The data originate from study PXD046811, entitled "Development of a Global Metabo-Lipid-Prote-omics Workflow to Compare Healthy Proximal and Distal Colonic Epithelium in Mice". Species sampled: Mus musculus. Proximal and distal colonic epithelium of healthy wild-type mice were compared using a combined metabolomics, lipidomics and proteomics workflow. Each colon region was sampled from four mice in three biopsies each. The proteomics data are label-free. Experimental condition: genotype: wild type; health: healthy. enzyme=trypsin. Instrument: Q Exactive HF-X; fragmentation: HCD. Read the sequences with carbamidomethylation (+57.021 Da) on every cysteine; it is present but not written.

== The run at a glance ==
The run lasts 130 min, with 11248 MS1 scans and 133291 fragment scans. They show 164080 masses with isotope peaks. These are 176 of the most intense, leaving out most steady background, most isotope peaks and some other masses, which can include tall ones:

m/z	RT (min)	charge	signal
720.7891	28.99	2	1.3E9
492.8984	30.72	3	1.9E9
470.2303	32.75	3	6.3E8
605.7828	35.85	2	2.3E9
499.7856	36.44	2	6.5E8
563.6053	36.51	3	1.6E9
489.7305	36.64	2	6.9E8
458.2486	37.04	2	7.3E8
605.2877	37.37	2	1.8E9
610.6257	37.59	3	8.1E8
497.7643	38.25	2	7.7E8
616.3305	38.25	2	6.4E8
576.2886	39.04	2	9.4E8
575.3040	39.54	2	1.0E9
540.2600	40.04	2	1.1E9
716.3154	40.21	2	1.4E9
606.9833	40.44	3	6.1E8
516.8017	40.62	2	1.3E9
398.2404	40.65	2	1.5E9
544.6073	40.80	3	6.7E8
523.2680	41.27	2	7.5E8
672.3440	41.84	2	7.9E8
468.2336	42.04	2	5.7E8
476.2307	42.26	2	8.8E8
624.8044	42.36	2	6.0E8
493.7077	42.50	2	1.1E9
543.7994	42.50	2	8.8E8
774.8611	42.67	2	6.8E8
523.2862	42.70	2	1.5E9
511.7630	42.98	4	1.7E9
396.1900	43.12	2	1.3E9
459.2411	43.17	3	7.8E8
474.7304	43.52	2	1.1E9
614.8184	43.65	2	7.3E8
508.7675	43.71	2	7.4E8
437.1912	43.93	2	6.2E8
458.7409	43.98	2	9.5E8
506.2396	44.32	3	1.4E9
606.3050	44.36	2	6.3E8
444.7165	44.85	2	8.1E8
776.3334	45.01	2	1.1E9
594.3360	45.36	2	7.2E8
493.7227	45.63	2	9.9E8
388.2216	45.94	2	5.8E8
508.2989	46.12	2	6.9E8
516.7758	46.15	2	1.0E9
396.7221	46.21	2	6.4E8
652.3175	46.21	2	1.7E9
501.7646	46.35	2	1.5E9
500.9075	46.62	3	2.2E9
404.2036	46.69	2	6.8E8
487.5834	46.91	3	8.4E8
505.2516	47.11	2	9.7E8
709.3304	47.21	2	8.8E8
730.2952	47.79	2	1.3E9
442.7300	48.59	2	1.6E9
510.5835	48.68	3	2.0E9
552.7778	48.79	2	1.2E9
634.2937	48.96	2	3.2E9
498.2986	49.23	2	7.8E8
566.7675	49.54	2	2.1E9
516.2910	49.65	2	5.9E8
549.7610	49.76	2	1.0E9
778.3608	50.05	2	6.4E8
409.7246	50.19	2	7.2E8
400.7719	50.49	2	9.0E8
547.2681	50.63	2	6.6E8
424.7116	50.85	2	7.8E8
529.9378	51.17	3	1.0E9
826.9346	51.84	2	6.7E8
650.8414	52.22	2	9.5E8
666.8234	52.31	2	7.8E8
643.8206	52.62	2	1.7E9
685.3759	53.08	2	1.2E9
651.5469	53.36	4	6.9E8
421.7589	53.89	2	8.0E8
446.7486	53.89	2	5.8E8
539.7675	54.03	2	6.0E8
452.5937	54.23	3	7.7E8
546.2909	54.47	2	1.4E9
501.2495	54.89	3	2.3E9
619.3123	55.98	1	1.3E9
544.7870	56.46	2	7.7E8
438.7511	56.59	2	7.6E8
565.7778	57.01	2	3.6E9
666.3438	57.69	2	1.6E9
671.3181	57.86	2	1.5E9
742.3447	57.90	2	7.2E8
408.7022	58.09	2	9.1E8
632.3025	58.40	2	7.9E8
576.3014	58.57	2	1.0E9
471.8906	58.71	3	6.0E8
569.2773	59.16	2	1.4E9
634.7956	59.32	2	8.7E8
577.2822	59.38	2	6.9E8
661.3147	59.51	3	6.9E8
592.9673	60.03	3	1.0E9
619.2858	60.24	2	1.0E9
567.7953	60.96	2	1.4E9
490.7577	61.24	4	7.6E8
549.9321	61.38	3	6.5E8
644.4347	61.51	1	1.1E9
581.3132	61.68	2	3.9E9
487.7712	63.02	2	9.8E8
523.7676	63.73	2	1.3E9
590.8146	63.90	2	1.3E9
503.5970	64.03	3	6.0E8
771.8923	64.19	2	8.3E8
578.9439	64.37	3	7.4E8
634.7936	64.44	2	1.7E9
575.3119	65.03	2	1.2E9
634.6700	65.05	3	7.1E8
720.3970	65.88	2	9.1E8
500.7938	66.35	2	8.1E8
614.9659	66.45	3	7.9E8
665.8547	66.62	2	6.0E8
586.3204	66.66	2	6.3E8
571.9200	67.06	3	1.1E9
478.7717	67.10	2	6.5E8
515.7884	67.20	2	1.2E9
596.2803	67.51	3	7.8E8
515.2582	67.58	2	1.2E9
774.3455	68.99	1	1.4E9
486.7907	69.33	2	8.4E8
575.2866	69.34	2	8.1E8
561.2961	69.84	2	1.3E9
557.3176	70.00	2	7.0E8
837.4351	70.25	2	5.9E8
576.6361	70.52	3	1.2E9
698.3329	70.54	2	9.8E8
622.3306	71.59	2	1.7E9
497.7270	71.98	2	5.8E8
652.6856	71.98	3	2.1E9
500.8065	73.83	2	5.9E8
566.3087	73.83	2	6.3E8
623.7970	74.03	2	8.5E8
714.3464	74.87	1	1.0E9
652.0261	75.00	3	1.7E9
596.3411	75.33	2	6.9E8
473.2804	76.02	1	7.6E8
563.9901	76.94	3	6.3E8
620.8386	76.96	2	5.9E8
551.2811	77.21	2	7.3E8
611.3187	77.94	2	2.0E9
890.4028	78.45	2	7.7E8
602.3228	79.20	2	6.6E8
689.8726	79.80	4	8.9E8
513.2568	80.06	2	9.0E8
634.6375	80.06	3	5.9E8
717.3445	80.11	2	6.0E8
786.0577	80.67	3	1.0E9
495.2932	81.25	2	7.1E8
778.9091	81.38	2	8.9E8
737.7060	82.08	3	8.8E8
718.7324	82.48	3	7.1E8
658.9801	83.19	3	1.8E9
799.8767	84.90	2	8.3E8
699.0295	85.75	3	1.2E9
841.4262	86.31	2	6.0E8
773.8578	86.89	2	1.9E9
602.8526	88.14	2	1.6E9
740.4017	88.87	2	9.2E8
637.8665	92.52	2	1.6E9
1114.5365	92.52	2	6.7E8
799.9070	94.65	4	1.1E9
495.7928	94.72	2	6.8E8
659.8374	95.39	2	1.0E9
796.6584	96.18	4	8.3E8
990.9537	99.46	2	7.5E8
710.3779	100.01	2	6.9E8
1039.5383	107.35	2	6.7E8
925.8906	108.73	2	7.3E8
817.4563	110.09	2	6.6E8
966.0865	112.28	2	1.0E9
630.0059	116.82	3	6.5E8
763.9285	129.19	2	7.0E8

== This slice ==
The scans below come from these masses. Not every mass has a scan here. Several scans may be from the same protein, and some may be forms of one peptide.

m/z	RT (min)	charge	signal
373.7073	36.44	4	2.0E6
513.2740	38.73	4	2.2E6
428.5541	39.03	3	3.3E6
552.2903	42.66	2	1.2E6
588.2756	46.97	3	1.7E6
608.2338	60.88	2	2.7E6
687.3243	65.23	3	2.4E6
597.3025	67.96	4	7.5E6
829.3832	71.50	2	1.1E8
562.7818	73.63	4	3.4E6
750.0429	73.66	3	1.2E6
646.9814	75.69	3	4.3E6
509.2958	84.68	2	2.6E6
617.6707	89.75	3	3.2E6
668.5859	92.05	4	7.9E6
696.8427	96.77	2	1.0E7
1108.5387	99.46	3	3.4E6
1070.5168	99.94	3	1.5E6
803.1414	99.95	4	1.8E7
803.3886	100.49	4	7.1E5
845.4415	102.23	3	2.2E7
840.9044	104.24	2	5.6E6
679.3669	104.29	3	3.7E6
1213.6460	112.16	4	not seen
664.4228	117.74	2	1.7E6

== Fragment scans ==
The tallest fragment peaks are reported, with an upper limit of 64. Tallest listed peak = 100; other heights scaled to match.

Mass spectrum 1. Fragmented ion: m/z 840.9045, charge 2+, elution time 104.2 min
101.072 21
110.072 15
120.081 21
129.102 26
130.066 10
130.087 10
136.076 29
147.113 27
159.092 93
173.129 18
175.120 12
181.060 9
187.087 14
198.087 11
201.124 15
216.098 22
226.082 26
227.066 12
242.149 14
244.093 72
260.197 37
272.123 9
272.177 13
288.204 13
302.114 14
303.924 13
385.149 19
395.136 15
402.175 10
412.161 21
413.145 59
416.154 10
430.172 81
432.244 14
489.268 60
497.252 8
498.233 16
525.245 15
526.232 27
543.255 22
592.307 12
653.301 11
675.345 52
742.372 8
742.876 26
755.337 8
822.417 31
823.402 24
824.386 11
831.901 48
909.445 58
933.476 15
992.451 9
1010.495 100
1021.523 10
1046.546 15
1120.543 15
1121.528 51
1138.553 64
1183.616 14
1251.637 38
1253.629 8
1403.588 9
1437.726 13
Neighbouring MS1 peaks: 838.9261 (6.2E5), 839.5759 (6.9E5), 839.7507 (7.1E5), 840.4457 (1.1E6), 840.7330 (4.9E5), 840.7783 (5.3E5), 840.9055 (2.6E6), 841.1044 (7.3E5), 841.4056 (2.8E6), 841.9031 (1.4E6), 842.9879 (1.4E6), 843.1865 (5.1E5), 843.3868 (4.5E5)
Best hit: QDWLQTSFWGGDLK
Estimated confidence: almost certain
Explained peaks:
mz,ion
101.072,a1+
120.081,imm(F)
129.102,y1-H2O+
130.087,y1-NH3+
147.113,y1+
159.092,imm(W)
216.098,a2+
226.082,b2-H2O+
227.066,b2-NH3+
242.149,int(LQ)
244.093,b2+
260.197,y2+
302.114,int(DW)
402.175,a3+
412.161,b3-H2O+
413.145,b3-NH3+
416.154,int(WGGD)
430.172,b3+
432.244,y4+
489.268,y5+
525.245,b4-H2O+
526.232,b4-NH3+
543.255,b4+
653.301,b5-H2O+
675.345,y6+
755.337,b6-NH3+
822.417,y7+
831.901,precursor-H2O++
909.445,y8+
1010.495,y9+
1120.543,y10-H2O+
1121.528,y10-NH3+
1138.553,y10+
1251.637,y11+
1437.726,y12+

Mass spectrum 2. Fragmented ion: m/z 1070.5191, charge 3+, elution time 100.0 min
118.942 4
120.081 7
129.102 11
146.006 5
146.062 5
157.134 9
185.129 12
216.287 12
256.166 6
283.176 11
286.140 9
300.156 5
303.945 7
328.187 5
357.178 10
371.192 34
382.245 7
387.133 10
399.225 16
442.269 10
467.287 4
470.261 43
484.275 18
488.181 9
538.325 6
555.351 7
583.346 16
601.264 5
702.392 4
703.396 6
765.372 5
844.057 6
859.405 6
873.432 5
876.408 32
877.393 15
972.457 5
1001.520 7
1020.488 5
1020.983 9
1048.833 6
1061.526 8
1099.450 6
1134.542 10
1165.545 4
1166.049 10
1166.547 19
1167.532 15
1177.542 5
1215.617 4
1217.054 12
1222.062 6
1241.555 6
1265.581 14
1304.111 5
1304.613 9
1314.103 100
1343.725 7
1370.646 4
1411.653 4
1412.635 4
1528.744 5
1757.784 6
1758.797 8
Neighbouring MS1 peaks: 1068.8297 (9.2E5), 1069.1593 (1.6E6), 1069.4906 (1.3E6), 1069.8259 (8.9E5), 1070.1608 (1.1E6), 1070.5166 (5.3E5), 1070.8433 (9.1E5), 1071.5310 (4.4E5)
Best hit: AIVDALPPPCESACSLPTDVDKWFHQQK
Estimated confidence: highly likely
Explained peaks:
mz,ion
120.081,imm(F)
129.102,y1-H2O+
157.134,a2+
185.129,b2+
286.140,int(VDA)
300.156,int(DAL)
328.187,int(IVD)
387.133,int(PCE)
399.225,b4+
442.269,a5+
470.261,b5+
555.351,a6+
583.346,b6+
873.432,y6+
1215.617,y9+
1217.054,y20++
1265.581,y21++
1314.103,y22++
1370.646,y23++
1528.744,y12+

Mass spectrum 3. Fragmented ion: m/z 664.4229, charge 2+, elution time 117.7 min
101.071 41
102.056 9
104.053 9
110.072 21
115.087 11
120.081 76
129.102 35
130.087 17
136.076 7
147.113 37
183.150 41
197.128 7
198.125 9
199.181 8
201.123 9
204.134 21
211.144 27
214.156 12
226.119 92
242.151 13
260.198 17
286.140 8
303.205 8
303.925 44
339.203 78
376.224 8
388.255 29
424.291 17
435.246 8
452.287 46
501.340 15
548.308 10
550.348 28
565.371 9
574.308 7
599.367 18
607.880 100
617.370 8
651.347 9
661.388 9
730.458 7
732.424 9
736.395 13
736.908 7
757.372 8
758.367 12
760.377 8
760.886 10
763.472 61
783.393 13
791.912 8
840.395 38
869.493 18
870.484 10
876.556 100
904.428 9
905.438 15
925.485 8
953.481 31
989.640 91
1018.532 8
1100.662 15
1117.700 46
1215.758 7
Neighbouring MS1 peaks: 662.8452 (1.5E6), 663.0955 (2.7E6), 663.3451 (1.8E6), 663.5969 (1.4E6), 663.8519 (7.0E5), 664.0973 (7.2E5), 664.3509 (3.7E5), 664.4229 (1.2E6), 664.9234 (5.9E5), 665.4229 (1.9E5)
Best hit: LPQILVYLGALK
Estimated confidence: almost certain
Explained peaks:
mz,ion
101.071,imm(Q)
129.102,y1-H2O+
130.087,y1-NH3+
136.076,imm(Y)
147.113,y1+
183.150,a2+
198.125,int(PQ-CO)
211.144,b2+
214.156,int(QI-CO)
226.119,int(PQ)
242.151,int(QI)
260.198,y2+
339.203,b3+
376.224,int(LVY)
388.255,y4+
424.291,a4+
452.287,b4+
501.340,y5+
565.371,b5+
599.367,y11-NH3++
607.880,y11++
763.472,y7+
876.556,y8+
989.640,y9+
1100.662,y10-NH3+
1117.700,y10+

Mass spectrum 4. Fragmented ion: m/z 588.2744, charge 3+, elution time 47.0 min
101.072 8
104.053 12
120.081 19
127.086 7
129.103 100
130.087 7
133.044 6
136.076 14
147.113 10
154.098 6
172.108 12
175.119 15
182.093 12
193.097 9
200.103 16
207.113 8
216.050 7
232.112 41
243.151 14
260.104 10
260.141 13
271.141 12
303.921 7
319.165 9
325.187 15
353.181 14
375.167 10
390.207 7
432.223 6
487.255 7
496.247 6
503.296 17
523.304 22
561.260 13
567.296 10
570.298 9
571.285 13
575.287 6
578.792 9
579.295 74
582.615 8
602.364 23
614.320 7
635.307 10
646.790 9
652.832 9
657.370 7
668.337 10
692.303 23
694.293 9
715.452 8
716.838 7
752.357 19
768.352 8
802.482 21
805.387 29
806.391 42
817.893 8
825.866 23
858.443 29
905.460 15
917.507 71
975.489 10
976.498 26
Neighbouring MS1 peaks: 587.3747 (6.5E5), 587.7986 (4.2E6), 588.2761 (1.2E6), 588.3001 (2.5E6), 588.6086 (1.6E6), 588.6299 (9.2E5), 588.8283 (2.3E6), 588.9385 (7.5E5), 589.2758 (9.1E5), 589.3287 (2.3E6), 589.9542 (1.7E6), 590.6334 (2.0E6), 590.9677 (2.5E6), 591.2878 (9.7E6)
Best hit: CVAYAESHDQALVGDK
Estimated confidence: highly likely
Explained peaks:
mz,ion
101.072,imm(Q)
129.103,y1-H2O+
130.087,y1-NH3+
133.044,a1+
136.076,imm(Y)
147.113,y1+
232.112,a2+
260.104,b2+
319.165,y3+
635.307,y12++
694.293,b6+
716.838,y13++
752.357,y14++
Further peaks fit a co-eluting peptide: MKDSLVLQSR, charge 2, m/z 588.82; its peaks: y1+ 175.119, b2+ 260.141, b3+ 375.167, y3+ 390.207, y4+ 503.296, b5+ 575.287, y5+ 602.364, y7+ 802.482, y8+ 917.507

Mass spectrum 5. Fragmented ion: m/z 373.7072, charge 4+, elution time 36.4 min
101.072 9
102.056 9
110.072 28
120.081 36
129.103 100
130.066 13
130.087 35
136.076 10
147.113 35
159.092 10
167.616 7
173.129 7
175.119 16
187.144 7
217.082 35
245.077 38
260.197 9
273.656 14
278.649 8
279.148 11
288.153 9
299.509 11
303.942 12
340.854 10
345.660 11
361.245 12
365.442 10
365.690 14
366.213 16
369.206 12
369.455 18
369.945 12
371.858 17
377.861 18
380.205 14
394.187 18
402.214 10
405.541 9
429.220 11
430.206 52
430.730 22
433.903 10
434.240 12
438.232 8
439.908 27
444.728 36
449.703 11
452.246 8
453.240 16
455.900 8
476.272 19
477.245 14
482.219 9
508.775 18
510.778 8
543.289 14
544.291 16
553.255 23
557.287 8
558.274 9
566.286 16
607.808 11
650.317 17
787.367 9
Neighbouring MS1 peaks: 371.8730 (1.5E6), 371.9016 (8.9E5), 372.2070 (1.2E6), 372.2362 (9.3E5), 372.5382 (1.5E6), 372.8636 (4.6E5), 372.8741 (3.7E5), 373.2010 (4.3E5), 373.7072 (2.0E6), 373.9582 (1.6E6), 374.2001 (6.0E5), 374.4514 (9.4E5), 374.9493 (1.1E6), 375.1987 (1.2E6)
Best hit: RRPYWEKDTIK
Estimated confidence: almost certain
Explained peaks:
mz,ion
102.056,imm(E)
129.103,y1-H2O+
130.087,y1-NH3+
136.076,imm(Y)
147.113,y1+
159.092,imm(W)
260.197,y2+
361.245,y3+
369.206,precursor-H2O++++
369.455,precursor-NH3++++
377.861,b8+++
380.205,b5++
444.728,b6++
476.272,y4+
508.775,b7++
557.287,b8-H2O++
566.286,b8++
607.808,b9-H2O++

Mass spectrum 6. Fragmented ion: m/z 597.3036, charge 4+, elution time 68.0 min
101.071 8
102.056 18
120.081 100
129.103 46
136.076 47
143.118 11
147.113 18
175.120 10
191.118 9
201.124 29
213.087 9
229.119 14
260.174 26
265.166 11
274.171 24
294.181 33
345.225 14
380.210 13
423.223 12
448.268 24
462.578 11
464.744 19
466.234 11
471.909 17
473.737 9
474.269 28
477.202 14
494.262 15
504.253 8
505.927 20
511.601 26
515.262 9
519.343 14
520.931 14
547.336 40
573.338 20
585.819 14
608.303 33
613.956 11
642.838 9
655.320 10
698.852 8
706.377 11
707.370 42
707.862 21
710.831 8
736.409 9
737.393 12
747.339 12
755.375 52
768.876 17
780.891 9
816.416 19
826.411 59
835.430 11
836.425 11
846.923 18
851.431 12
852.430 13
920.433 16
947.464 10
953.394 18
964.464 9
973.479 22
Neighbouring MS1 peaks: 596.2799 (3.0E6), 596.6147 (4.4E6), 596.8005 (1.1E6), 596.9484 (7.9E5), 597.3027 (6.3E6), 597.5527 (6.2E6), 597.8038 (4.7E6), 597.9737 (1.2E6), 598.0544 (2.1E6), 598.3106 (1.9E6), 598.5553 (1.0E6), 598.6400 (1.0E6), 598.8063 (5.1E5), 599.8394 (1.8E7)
Best hit: RYKVPDGKPENEFAFNAEFK
Estimated confidence: almost certain
Explained peaks:
mz,ion
102.056,imm(E)
120.081,imm(F)
129.103,y1-H2O+
136.076,imm(Y)
147.113,y1+
213.087,int(PD)
265.166,b4-H2O++
274.171,b4++
294.181,y2+
380.210,b6++
423.223,y3+
448.268,b3+
471.909,b12+++
494.262,y4+
519.343,a4+
520.931,b13+++
547.336,b4+
585.819,b10++
608.303,y5+
613.956,y16+++
642.838,b11++
655.320,b17+++
698.852,b12-NH3++
707.370,b12++
755.375,y6+
780.891,b13++
816.416,b14++
826.411,y7+
920.433,y16++
973.479,y8+
Further peaks fit a co-eluting peptide: NKDQGTYEDYVEGLR, charge 3, m/z 596.28; its peaks: y1+ 175.120, y3+ 345.225, y4+ 474.269, y5+ 573.338, y7+ 851.431

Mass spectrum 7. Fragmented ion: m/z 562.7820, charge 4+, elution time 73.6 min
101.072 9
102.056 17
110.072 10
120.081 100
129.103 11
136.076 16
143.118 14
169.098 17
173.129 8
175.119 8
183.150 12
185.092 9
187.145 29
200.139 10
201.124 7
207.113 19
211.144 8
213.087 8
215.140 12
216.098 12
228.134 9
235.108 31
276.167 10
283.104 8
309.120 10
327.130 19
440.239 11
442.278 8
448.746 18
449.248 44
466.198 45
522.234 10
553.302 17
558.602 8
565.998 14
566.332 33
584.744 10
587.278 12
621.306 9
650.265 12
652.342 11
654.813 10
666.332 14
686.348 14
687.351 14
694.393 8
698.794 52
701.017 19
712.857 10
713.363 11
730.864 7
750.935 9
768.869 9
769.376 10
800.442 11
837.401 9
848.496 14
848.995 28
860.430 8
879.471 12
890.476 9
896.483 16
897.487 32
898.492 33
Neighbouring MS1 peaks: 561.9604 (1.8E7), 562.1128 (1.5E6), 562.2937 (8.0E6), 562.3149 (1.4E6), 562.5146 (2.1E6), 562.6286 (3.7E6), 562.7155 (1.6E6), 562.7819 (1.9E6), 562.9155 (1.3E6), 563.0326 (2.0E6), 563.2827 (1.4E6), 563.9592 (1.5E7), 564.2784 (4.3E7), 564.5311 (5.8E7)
Best hit: FSQVLHDIGENEGGIDKFSR
Estimated confidence: highly likely
Explained peaks:
mz,ion
101.072,imm(Q)
102.056,imm(E)
110.072,imm(H)
120.081,imm(F)
175.119,y1+
207.113,a2+
228.134,int(GGI)
235.108,b2+
440.239,y8++
558.602,y15+++
652.342,y5+
654.813,y12++
701.017,y19+++
768.869,y14++
769.376,y14++ M+1
837.401,y15++
879.471,y8+

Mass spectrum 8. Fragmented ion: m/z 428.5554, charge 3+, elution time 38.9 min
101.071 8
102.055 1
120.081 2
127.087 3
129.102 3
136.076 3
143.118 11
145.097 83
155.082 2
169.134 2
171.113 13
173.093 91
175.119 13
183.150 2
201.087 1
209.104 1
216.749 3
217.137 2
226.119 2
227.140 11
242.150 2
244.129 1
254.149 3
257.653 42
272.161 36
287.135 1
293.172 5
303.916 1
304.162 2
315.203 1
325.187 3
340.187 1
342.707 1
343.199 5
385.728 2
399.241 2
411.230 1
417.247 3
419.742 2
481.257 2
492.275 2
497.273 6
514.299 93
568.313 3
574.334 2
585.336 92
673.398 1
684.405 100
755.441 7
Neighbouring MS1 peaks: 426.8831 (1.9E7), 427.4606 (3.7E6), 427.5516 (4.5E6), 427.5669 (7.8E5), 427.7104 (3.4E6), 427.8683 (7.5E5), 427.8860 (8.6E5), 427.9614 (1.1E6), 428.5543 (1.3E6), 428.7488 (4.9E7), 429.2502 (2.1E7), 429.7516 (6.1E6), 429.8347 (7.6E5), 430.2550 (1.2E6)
Best hit: none found

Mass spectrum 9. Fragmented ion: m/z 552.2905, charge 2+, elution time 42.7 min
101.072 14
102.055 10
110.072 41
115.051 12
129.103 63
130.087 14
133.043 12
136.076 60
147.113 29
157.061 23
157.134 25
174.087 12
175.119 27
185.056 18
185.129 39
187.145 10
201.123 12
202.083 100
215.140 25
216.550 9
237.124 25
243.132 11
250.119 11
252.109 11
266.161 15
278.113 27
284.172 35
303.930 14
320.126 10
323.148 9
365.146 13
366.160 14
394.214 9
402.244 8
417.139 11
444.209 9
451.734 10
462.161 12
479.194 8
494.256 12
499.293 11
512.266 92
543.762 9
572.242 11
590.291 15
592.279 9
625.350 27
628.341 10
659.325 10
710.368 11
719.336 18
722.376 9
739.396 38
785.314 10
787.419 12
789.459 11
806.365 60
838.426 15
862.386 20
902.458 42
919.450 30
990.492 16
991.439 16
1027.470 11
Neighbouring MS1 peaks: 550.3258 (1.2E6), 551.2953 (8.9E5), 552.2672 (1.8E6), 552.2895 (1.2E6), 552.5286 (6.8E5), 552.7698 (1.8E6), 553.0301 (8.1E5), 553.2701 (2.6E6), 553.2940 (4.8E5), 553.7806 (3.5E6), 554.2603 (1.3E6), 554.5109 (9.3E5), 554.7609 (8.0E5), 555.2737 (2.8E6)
Best hit: IAISEAEQSR
Estimated confidence: almost certain
Explained peaks:
mz,ion
101.072,imm(Q)
102.055,imm(E)
157.134,a2+
175.119,y1+
185.129,b2+
590.291,y5+
719.336,y6+
806.365,y7+
919.450,y8+
990.492,y9+
Further peaks fit a co-eluting peptide: SNYNLPMHK, charge 2, m/z 552.27; its peaks: y1+ 147.113, b2+ 202.083, y2+ 284.172, b3+ 365.146, y4+ 512.266, y5+ 625.350, y6+ 739.396, y7+ 902.458

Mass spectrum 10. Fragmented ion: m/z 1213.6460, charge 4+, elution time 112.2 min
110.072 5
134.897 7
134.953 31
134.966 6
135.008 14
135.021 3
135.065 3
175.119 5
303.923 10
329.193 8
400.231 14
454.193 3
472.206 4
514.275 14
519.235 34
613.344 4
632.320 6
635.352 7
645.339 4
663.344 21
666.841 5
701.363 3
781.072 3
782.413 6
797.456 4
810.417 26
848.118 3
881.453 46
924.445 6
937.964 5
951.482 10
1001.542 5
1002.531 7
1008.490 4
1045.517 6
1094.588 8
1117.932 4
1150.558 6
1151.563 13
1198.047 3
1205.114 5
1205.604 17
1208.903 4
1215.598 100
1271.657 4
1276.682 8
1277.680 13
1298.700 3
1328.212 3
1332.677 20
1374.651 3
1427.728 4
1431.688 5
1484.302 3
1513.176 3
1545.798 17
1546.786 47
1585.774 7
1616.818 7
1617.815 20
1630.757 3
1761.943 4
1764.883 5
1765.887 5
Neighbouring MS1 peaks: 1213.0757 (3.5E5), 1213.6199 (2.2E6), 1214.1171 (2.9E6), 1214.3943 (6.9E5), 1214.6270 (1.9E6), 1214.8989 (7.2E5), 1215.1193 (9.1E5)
Best hit: unknown

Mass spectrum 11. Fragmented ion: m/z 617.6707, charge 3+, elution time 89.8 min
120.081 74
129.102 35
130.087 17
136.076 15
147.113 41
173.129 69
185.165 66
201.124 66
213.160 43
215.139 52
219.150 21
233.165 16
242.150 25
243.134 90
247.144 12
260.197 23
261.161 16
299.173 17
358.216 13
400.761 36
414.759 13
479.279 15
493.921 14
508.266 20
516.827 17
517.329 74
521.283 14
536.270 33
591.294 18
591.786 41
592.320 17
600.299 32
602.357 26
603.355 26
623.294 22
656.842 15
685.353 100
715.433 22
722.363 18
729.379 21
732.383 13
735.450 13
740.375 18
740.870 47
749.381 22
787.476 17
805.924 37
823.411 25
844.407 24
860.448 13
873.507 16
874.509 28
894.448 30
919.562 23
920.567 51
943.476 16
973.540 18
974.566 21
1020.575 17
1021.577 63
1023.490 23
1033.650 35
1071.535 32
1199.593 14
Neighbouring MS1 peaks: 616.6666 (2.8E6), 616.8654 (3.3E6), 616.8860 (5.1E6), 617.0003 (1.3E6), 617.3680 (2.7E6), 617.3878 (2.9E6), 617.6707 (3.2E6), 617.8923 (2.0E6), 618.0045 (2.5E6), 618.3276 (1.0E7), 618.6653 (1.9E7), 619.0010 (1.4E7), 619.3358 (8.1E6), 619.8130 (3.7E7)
Best hit: RLKPGYLEATVDWFR
Estimated confidence: almost certain
Explained peaks:
mz,ion
120.081,imm(F)
136.076,imm(Y)
358.216,b6++
414.759,b7++
479.279,b8++
508.266,y3+
623.294,y4+
722.363,y5+
823.411,y6+
894.448,y7+
1023.490,y8+

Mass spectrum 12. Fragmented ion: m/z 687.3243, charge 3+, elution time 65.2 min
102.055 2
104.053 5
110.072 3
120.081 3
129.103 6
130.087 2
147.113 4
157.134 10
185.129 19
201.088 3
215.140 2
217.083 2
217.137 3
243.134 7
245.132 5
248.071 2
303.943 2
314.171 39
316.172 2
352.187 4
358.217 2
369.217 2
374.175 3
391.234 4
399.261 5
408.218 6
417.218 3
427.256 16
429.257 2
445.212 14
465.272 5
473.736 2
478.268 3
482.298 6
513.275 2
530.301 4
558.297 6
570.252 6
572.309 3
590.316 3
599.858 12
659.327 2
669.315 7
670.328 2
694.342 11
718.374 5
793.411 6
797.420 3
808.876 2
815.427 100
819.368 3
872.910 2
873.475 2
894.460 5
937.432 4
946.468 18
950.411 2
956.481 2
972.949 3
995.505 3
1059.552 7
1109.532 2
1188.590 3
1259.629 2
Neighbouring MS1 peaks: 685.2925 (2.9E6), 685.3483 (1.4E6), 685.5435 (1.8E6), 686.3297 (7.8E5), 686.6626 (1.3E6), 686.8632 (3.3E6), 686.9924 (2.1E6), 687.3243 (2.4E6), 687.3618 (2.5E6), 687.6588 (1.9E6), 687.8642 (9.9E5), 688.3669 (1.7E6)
Best hit: TDGKGISCMNTTVSESPFK at M+1
Estimated confidence: highly likely
Explained peaks:
mz,ion
102.055,imm(E)
104.053,imm(M)
120.081,imm(F)
129.103,y1-H2O+
130.087,y1-NH3+
147.113,y1+
217.083,b2+
391.234,y3+
478.268,y4+
572.309,b6+
694.342,y6+
793.411,y7+
819.368,b8+
894.460,y8+
950.411,b9+
995.505,y9+

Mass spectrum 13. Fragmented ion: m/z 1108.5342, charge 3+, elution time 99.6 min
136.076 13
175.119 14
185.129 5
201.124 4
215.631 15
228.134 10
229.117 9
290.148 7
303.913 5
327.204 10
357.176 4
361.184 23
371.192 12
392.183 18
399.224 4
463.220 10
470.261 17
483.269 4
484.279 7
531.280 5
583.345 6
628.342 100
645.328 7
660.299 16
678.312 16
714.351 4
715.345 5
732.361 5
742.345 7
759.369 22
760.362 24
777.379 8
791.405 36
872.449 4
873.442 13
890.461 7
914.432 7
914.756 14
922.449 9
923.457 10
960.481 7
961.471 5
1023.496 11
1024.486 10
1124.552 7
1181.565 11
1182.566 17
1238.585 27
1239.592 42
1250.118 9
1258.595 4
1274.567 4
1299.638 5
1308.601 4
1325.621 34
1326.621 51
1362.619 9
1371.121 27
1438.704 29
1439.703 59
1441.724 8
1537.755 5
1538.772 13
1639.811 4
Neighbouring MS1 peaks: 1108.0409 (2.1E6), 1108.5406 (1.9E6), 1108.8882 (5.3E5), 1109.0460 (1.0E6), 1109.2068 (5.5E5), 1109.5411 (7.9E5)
Against scan 2, the neutral mass is about 114.05 Da heavier. Shared peaks include that scan's b2+, b4+, b5+ and b6+. Shifted by that mass, divided by the ion's charge: scan 2's y22++ to 1371.121 (y23++ here).
Best hit: AIVDALPPPCESACSLPTDVDKWFHQQKN
Estimated confidence: about even
Explained peaks:
mz,ion
185.129,b2+
399.224,b4+
470.261,b5+
583.345,b6+
1326.621,b24-H2O++
1362.619,y23-NH3++
1371.121,y23++
Further peaks fit a co-eluting peptide: DLYANTVLSGGTTMYPGIADR, charge 2, m/z 1108.04; its peaks: y1+ 175.119, b2+ 229.117, y2+ 290.148, y3+ 361.184, b3+ 392.183, b4+ 463.220, y6+ 628.342, b6+ 678.312, b7+ 777.379, y7+ 791.405, b8+ 890.461, y8+ 922.449, y9+ 1023.496, y11+ 1181.565, y12+ 1238.585, y13+ 1325.621, y14+ 1438.704

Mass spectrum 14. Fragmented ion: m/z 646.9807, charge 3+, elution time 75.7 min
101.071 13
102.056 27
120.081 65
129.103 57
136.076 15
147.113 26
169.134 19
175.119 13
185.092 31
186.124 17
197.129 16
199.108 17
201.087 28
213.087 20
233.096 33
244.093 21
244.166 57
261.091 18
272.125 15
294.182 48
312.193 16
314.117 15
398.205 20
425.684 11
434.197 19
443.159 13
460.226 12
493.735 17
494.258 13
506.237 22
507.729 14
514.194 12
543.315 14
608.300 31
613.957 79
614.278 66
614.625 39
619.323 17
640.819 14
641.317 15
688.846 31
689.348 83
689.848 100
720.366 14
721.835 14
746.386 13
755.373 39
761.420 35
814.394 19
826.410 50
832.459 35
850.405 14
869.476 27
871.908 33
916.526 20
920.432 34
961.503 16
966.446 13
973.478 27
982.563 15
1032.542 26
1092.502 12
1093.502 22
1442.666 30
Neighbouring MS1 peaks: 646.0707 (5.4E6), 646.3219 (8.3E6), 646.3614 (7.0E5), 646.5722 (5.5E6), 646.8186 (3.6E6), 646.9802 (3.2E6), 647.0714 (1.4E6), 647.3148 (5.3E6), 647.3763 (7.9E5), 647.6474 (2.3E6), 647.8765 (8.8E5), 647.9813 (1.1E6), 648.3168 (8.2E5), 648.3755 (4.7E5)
Compared with scan 6, the neutral mass is about 447.27 Da lighter. Shared peaks include that scan's y2+, y4+, y5+, y6+, y7+, y8+, y16++ and y16+++.
Best hit: VPDGKPENEFAFNAEFK
Estimated confidence: almost certain
Explained peaks:
mz,ion
102.056,imm(E)
120.081,imm(F)
129.103,y1-H2O+
147.113,y1+
169.134,a2+
197.129,b2+
294.182,y2+
398.205,int(PDGK)
494.258,y4+
608.300,y5+
613.957,y16+++
721.835,y12++
755.373,y6+
814.394,y14++
826.410,y7+
871.908,y15++
920.432,y16++
966.446,b9+
973.478,y8+
1442.666,y12+

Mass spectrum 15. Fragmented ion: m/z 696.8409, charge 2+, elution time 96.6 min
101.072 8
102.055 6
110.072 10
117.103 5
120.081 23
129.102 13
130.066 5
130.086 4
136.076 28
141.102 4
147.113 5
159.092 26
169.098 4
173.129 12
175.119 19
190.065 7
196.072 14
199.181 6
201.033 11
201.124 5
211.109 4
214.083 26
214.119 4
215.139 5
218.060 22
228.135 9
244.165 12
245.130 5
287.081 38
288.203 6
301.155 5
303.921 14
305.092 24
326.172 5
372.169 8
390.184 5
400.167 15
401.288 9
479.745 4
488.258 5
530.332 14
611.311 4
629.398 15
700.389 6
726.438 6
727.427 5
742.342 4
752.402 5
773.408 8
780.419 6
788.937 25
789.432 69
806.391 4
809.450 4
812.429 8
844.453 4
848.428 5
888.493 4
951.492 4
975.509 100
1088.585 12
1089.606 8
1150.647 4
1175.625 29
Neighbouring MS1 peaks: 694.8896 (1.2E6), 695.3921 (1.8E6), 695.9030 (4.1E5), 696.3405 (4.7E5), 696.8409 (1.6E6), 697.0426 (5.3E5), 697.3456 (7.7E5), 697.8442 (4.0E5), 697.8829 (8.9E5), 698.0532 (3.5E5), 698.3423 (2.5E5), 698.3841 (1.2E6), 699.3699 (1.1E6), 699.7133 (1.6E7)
Best hit: GCSIWCVELIR
Estimated confidence: almost certain
Explained peaks:
mz,ion
102.055,imm(E)
159.092,imm(W)
173.129,int(SI-CO)
175.119,y1+
190.065,a2+
201.124,int(SI)
218.060,b2+
287.081,b3-H2O+
288.203,y2+
305.092,b3+
400.167,b4-H2O+
401.288,y3+
479.745,y7-NH3++
488.258,y7++
530.332,y4+
629.398,y5+
789.432,y6+
975.509,y7+
1088.585,y8+
1175.625,y9+

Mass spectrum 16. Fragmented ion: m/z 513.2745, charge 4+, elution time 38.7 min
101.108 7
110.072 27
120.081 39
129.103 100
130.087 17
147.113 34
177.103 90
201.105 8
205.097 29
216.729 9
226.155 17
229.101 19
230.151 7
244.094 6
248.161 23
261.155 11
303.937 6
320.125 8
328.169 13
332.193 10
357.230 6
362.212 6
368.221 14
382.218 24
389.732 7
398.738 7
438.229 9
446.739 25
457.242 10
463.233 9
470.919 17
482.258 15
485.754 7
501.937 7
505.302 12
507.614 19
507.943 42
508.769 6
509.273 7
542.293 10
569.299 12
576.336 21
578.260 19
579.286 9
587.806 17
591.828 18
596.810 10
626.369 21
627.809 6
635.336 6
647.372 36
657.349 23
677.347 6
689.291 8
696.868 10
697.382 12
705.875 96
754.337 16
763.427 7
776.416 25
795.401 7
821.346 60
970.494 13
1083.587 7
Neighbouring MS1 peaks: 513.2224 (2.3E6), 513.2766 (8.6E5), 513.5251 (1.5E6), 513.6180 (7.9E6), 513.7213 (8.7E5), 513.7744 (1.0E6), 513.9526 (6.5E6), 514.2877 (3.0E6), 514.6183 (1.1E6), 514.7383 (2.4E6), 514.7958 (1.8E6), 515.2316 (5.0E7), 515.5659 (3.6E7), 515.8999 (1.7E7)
Best hit: SRIPDKVFQPKPEDHEK
Estimated confidence: highly likely
Explained peaks:
mz,ion
101.108,imm(K)
110.072,imm(H)
120.081,imm(F)
129.103,y1-H2O+
130.087,y1-NH3+
147.113,y1+
357.230,b3+
389.732,b7-H2O++
398.738,b7++
508.769,precursor-H2O++++
569.299,b5+
627.809,y10++
635.336,b16+++
677.347,y11++
754.337,y6+
Further peaks fit a co-eluting peptide: KPMVLGHEAAGTVTK, charge 3, m/z 513.62; its peaks: b2+ 226.155, y2+ 248.161, y5+ 505.302, y6+ 576.336, b6+ 626.369, y7+ 647.372, b7+ 763.427, y8+ 776.416, y10+ 970.494, y11+ 1083.587

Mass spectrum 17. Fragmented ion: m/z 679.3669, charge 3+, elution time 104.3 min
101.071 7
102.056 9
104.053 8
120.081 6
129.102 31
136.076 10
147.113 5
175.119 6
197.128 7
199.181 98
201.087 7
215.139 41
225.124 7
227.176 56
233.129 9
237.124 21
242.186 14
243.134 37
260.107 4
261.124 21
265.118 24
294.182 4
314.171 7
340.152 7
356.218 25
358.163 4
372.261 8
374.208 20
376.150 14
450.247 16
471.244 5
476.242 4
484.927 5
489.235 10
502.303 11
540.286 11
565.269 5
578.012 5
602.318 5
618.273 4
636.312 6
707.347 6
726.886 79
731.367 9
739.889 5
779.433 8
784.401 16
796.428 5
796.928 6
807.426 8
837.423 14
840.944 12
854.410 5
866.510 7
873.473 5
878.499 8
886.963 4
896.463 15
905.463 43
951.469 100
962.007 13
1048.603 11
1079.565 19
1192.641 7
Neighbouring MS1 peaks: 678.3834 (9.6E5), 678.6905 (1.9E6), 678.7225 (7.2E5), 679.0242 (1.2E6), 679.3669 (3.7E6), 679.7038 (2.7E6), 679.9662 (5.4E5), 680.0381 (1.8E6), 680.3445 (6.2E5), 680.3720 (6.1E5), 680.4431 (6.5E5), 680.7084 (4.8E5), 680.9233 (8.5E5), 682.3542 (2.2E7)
Best hit: LLEIDPYLKPFAADFQR
Estimated confidence: almost certain
Explained peaks:
mz,ion
101.071,imm(Q)
102.056,imm(E)
120.081,imm(F)
136.076,imm(Y)
175.119,y1+
199.181,a2+
215.139,int(LE-CO)
225.124,int(LE-H2O)
227.176,b2+
233.129,int(PY-CO)
242.186,int(LK)
243.134,int(LE)
261.124,int(PY)
340.152,int(EID-H2O)
356.218,b3+
358.163,int(EID)
374.208,int(PYL)
376.150,int(DPY)
450.247,y3+
471.244,int(LEID)
476.242,y8++
489.235,int(IDPY)
502.303,int(PYLK)
540.286,y9++
565.269,y4+
636.312,y5+
707.347,y6+
726.886,y12++
784.401,y13++
840.944,y14++
854.410,y7+
896.463,y15-H2O++
905.463,y15++
951.469,y8+
962.007,y16++
1079.565,y9+
1192.641,y10+

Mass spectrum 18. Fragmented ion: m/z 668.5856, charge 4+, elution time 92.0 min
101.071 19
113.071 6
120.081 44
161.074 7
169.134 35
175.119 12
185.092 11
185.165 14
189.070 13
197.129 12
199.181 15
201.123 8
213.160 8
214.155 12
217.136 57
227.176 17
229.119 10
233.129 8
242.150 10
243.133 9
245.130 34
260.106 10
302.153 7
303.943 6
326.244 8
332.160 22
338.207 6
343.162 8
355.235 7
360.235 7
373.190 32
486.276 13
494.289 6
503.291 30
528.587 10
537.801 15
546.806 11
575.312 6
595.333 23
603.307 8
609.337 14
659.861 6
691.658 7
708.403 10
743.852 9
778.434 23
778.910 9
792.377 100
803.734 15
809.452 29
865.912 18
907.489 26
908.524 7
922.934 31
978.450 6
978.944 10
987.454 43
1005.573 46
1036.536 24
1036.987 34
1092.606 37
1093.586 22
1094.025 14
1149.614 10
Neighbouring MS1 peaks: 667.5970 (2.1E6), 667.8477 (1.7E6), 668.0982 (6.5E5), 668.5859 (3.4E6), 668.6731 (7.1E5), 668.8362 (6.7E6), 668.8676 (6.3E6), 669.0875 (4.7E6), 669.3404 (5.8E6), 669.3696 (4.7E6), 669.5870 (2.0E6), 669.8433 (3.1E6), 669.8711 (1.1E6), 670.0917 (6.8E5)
Best hit: LMQLIVENFPSYRDEAEFEGKR
Estimated confidence: almost certain
Explained peaks:
mz,ion
101.071,imm(Q)
120.081,imm(F)
175.119,y1+
185.092,int(PS)
185.165,int(IV-CO)
199.181,int(LI-CO)
201.123,int(VE-CO)
213.160,int(IV)
214.155,int(QL-CO)
217.136,a2+
227.176,int(LI)
229.119,int(VE)
242.150,int(QL)
245.130,b2+
260.106,int(MQ)
326.244,int(LIV)
343.162,int(VEN)
355.235,int(QLI)
360.235,y3+
373.190,b3+
486.276,b4+
528.587,y13+++
691.658,y17+++
743.852,y12++
792.377,y13++
809.452,b7-H2O+
865.912,y14++
922.934,y15++
978.450,y16-H2O++
978.944,y16-NH3++
987.454,y16++
1036.987,y17++
Further peaks fit a co-eluting peptide: FPSPVTVYASIR, charge 2, m/z 668.87; its peaks: b3+ 332.160, y5+ 609.337, y6+ 708.403, y8+ 908.524, y9+ 1005.573, y10+ 1092.606

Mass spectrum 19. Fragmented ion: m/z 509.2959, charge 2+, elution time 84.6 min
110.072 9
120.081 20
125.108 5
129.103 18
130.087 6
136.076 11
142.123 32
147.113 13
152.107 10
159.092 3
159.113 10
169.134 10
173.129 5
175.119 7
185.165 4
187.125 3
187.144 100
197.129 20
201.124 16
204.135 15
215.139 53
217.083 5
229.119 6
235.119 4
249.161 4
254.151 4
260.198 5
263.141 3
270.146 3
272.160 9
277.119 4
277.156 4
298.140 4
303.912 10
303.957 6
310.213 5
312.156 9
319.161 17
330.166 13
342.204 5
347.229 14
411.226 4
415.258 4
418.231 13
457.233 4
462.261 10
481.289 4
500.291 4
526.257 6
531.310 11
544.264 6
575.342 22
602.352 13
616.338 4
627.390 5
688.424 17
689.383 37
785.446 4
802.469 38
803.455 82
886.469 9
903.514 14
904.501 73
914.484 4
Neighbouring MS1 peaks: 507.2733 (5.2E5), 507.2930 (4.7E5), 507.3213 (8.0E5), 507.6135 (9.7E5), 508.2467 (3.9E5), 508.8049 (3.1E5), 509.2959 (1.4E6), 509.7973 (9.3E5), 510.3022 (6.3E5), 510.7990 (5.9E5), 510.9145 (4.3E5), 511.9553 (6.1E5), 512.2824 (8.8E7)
Best hit: ITDILDSIK
Estimated confidence: almost certain
Explained peaks:
mz,ion
129.103,y1-H2O+
130.087,y1-NH3+
147.113,y1+
173.129,int(SI-CO)
187.144,a2+
197.129,b2-H2O+
201.124,int(SI)
215.139,b2+
217.083,int(TD)
229.119,int(DI)
260.198,y2+
312.156,b3-H2O+
330.166,b3+
342.204,int(DIL)
347.229,y3+
457.233,int(DILD)
462.261,y4+
500.291,precursor-H2O++
575.342,y5+
688.424,y6+
785.446,y7-H2O+
803.455,y7+
904.501,y8+
Further peaks fit a co-eluting peptide: LTLSALVDGK, charge 2, m/z 508.80; its peaks: y2+ 204.135, y3+ 319.161, b4+ 415.258, y4+ 418.231, y6+ 602.352, y7+ 689.383, y8+ 802.469, y9+ 903.514

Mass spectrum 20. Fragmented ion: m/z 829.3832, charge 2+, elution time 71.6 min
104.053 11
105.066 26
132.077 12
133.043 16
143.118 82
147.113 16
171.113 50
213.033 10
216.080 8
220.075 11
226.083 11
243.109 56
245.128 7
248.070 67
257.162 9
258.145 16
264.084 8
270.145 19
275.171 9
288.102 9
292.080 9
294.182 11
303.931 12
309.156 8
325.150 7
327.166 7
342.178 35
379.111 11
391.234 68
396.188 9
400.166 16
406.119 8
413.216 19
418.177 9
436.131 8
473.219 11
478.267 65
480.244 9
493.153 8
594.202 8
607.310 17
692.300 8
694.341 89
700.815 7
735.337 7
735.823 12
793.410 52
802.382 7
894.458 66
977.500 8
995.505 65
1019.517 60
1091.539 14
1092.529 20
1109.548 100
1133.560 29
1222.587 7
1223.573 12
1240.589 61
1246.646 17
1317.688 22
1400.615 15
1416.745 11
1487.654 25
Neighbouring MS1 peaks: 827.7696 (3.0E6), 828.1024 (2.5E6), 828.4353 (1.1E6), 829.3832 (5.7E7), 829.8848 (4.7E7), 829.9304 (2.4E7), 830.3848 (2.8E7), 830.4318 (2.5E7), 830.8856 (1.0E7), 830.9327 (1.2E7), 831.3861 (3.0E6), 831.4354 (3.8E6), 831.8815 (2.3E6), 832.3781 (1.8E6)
Best hit: GISCMNTTVSESPFK
Estimated confidence: almost certain
Explained peaks:
mz,ion
104.053,imm(M)
133.043,imm(C(cam))
143.118,a2+
147.113,y1+
171.113,b2+
220.075,int(SC-CO)
245.128,int(PF)
248.070,int(SC)
258.145,b3+
264.084,int(CM-CO)
292.080,int(CM)
294.182,y2+
379.111,int(SCM)
391.234,y3+
400.166,b4-H2O+
406.119,int(CMN)
418.177,b4+
478.267,y4+
493.153,int(SCMN)
607.310,y5+
692.300,y12-NH3++
694.341,y6+
700.815,y12++
735.823,y13-NH3++
793.410,y7+
894.458,y8+
977.500,y9-H2O+
995.505,y9+
1091.539,y10-H2O+
1092.529,y10-NH3+
1109.548,y10+
1222.587,y11-H2O+
1223.573,y11-NH3+
1240.589,y11+
1400.615,y12+
1487.654,y13+

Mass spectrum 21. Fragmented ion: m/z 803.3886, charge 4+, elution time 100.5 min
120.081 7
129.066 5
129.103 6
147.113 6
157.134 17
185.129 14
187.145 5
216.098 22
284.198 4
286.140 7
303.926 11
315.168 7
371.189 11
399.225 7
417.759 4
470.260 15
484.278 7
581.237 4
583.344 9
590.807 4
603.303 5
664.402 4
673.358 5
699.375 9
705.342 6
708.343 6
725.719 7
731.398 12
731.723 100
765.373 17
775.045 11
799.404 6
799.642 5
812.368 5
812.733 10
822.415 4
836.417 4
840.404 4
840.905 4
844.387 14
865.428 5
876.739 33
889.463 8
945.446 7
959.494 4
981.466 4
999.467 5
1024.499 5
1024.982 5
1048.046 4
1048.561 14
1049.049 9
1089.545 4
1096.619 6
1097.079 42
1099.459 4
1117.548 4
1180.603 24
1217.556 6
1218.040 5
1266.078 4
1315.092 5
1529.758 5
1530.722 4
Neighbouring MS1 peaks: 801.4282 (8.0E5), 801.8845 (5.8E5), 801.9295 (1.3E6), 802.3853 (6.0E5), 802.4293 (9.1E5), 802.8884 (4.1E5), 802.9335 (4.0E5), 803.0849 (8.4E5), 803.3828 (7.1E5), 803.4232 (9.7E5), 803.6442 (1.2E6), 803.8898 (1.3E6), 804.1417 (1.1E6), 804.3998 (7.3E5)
Best hit: AIVDALPPPCESACSLPTDVDKWFHQQ(deam)K
Estimated confidence: about even
Runners-up: AIVDALPPPCESACSLPTDVDKWFHQ(deam)QK, about even
Same sequence; the site is what is uncertain.
Explained peaks (best match):
mz,ion
120.081,imm(F)
129.103,y1-H2O+
147.113,y1+
157.134,a2+
185.129,b2+
284.198,b3+
286.140,int(VDA)
399.225,b4+
470.260,b5+
581.237,int(PPPCE)
583.344,b6+
708.343,y11-NH3++
765.373,y12++
844.387,y21+++
865.428,y14++
876.739,y22+++
945.446,y15++
1024.499,y17++
1117.548,y8+
1217.556,y20++
1266.078,y21++
1529.758,y12+

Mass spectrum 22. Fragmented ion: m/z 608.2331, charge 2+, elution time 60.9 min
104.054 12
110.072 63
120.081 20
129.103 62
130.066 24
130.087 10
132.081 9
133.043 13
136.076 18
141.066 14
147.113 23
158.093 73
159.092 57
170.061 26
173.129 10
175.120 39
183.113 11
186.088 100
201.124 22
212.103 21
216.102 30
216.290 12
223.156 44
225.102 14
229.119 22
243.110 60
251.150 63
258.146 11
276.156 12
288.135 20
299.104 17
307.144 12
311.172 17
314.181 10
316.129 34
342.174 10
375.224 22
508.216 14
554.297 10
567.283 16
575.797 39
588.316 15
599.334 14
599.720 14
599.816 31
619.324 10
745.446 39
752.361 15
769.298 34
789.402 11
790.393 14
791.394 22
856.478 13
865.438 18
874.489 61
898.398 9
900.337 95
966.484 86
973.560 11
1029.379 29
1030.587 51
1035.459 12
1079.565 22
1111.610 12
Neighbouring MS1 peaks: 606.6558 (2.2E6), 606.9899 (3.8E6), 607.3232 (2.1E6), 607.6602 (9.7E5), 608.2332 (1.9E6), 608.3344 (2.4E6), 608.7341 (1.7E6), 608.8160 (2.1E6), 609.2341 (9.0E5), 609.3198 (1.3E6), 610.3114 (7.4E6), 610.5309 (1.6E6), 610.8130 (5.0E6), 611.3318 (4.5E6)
Best hit: WEMCTSMDR
Estimated confidence: almost certain
Explained peaks:
mz,ion
104.054,imm(M)
133.043,imm(C(cam))
158.093,y1-NH3+
159.092,imm(W)
175.120,y1+
288.135,a2+
316.129,b2+
508.216,y4+
599.720,precursor-NH3++
769.298,y6+
900.337,y7+
1029.379,y8+
Further peaks fit a co-eluting peptide: NAGVEGSLIVEK, charge 2, m/z 608.33; its peaks: y1+ 147.113, b2+ 186.088, b3+ 243.110, y2+ 276.156, b4+ 342.174, y3+ 375.224, y7+ 745.446, y8+ 874.489, y9+ 973.560

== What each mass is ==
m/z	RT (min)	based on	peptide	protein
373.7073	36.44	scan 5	RRPYWEKDTIK	Mrpl30
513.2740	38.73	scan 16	SRIPDKVFQPKPEDHEK	Mrpl30
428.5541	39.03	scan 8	unknown	-
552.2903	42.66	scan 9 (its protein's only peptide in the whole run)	IAISEAEQSR	Prr14 (rests on one peptide)
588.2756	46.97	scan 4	CVAYAESHDQALVGDK	Gbe1
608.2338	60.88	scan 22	WEMCTSMDR	Fuca1
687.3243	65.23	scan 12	TDGKGISCMNTTVSESPFK at M+1	Ppa1
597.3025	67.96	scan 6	RYKVPDGKPENEFAFNAEFK	Ppa1
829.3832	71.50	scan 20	GISCMNTTVSESPFK	Ppa1
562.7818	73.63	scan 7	FSQVLHDIGENEGGIDKFSR	Gbe1
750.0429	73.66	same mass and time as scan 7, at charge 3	FSQVLHDIGENEGGIDKFSR	Gbe1
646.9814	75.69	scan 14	VPDGKPENEFAFNAEFK	Ppa1
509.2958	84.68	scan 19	ITDILDSIK	Ca13
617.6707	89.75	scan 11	RLKPGYLEATVDWFR	Ppa1
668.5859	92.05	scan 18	LMQLIVENFPSYRDEAEFEGKR	QNG1
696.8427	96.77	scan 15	GCSIWCVELIR	QNG1
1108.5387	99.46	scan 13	AIVDALPPPCESACSLPTDVDKWFHQQKN (uncertain)	Ppa1, if the peptide is right
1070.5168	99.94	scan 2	AIVDALPPPCESACSLPTDVDKWFHQQK	Ppa1
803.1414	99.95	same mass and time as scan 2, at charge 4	AIVDALPPPCESACSLPTDVDKWFHQQK	Ppa1
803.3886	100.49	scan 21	AIVDALPPPCESACSLPTDVDKWFHQQ(deam)K (site uncertain)	Ppa1
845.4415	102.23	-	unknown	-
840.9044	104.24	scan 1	QDWLQTSFWGGDLK	Dpp7
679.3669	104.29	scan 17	LLEIDPYLKPFAADFQR	Gbe1
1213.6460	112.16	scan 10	unknown	-
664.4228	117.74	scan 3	LPQILVYLGALK	QNG1

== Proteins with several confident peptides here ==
- Scans 2, 6, 11, 12, 14, 20 and 21: 6 peptides of Inorganic pyrophosphatase (Ppa1, Q9D819). These scans cover residues 177-211, 235-253 and 261-288 of its 289 residues. Scan 13 may belong here too.
- Scans 3, 15 and 18: 3 peptides of Queuosine 5'-phosphate N-glycosylase/hydrolase (QNG1, G3X8U3). These scans cover residues 179-200, 240-251 and 278-288 of its 338 residues.
- Scans 4, 7 and 17: 3 peptides of 1,4-alpha-glucan-branching enzyme (Gbe1, Q9D6Y9). These scans cover residues 31-47, 52-71 and 473-488 of its 702 residues.
- Scans 5 and 16: 2 peptides of Large ribosomal subunit protein uL30m (Mrpl30, Q9D7N6). These scans cover residues 39-55 and 77-87 of its 160 residues.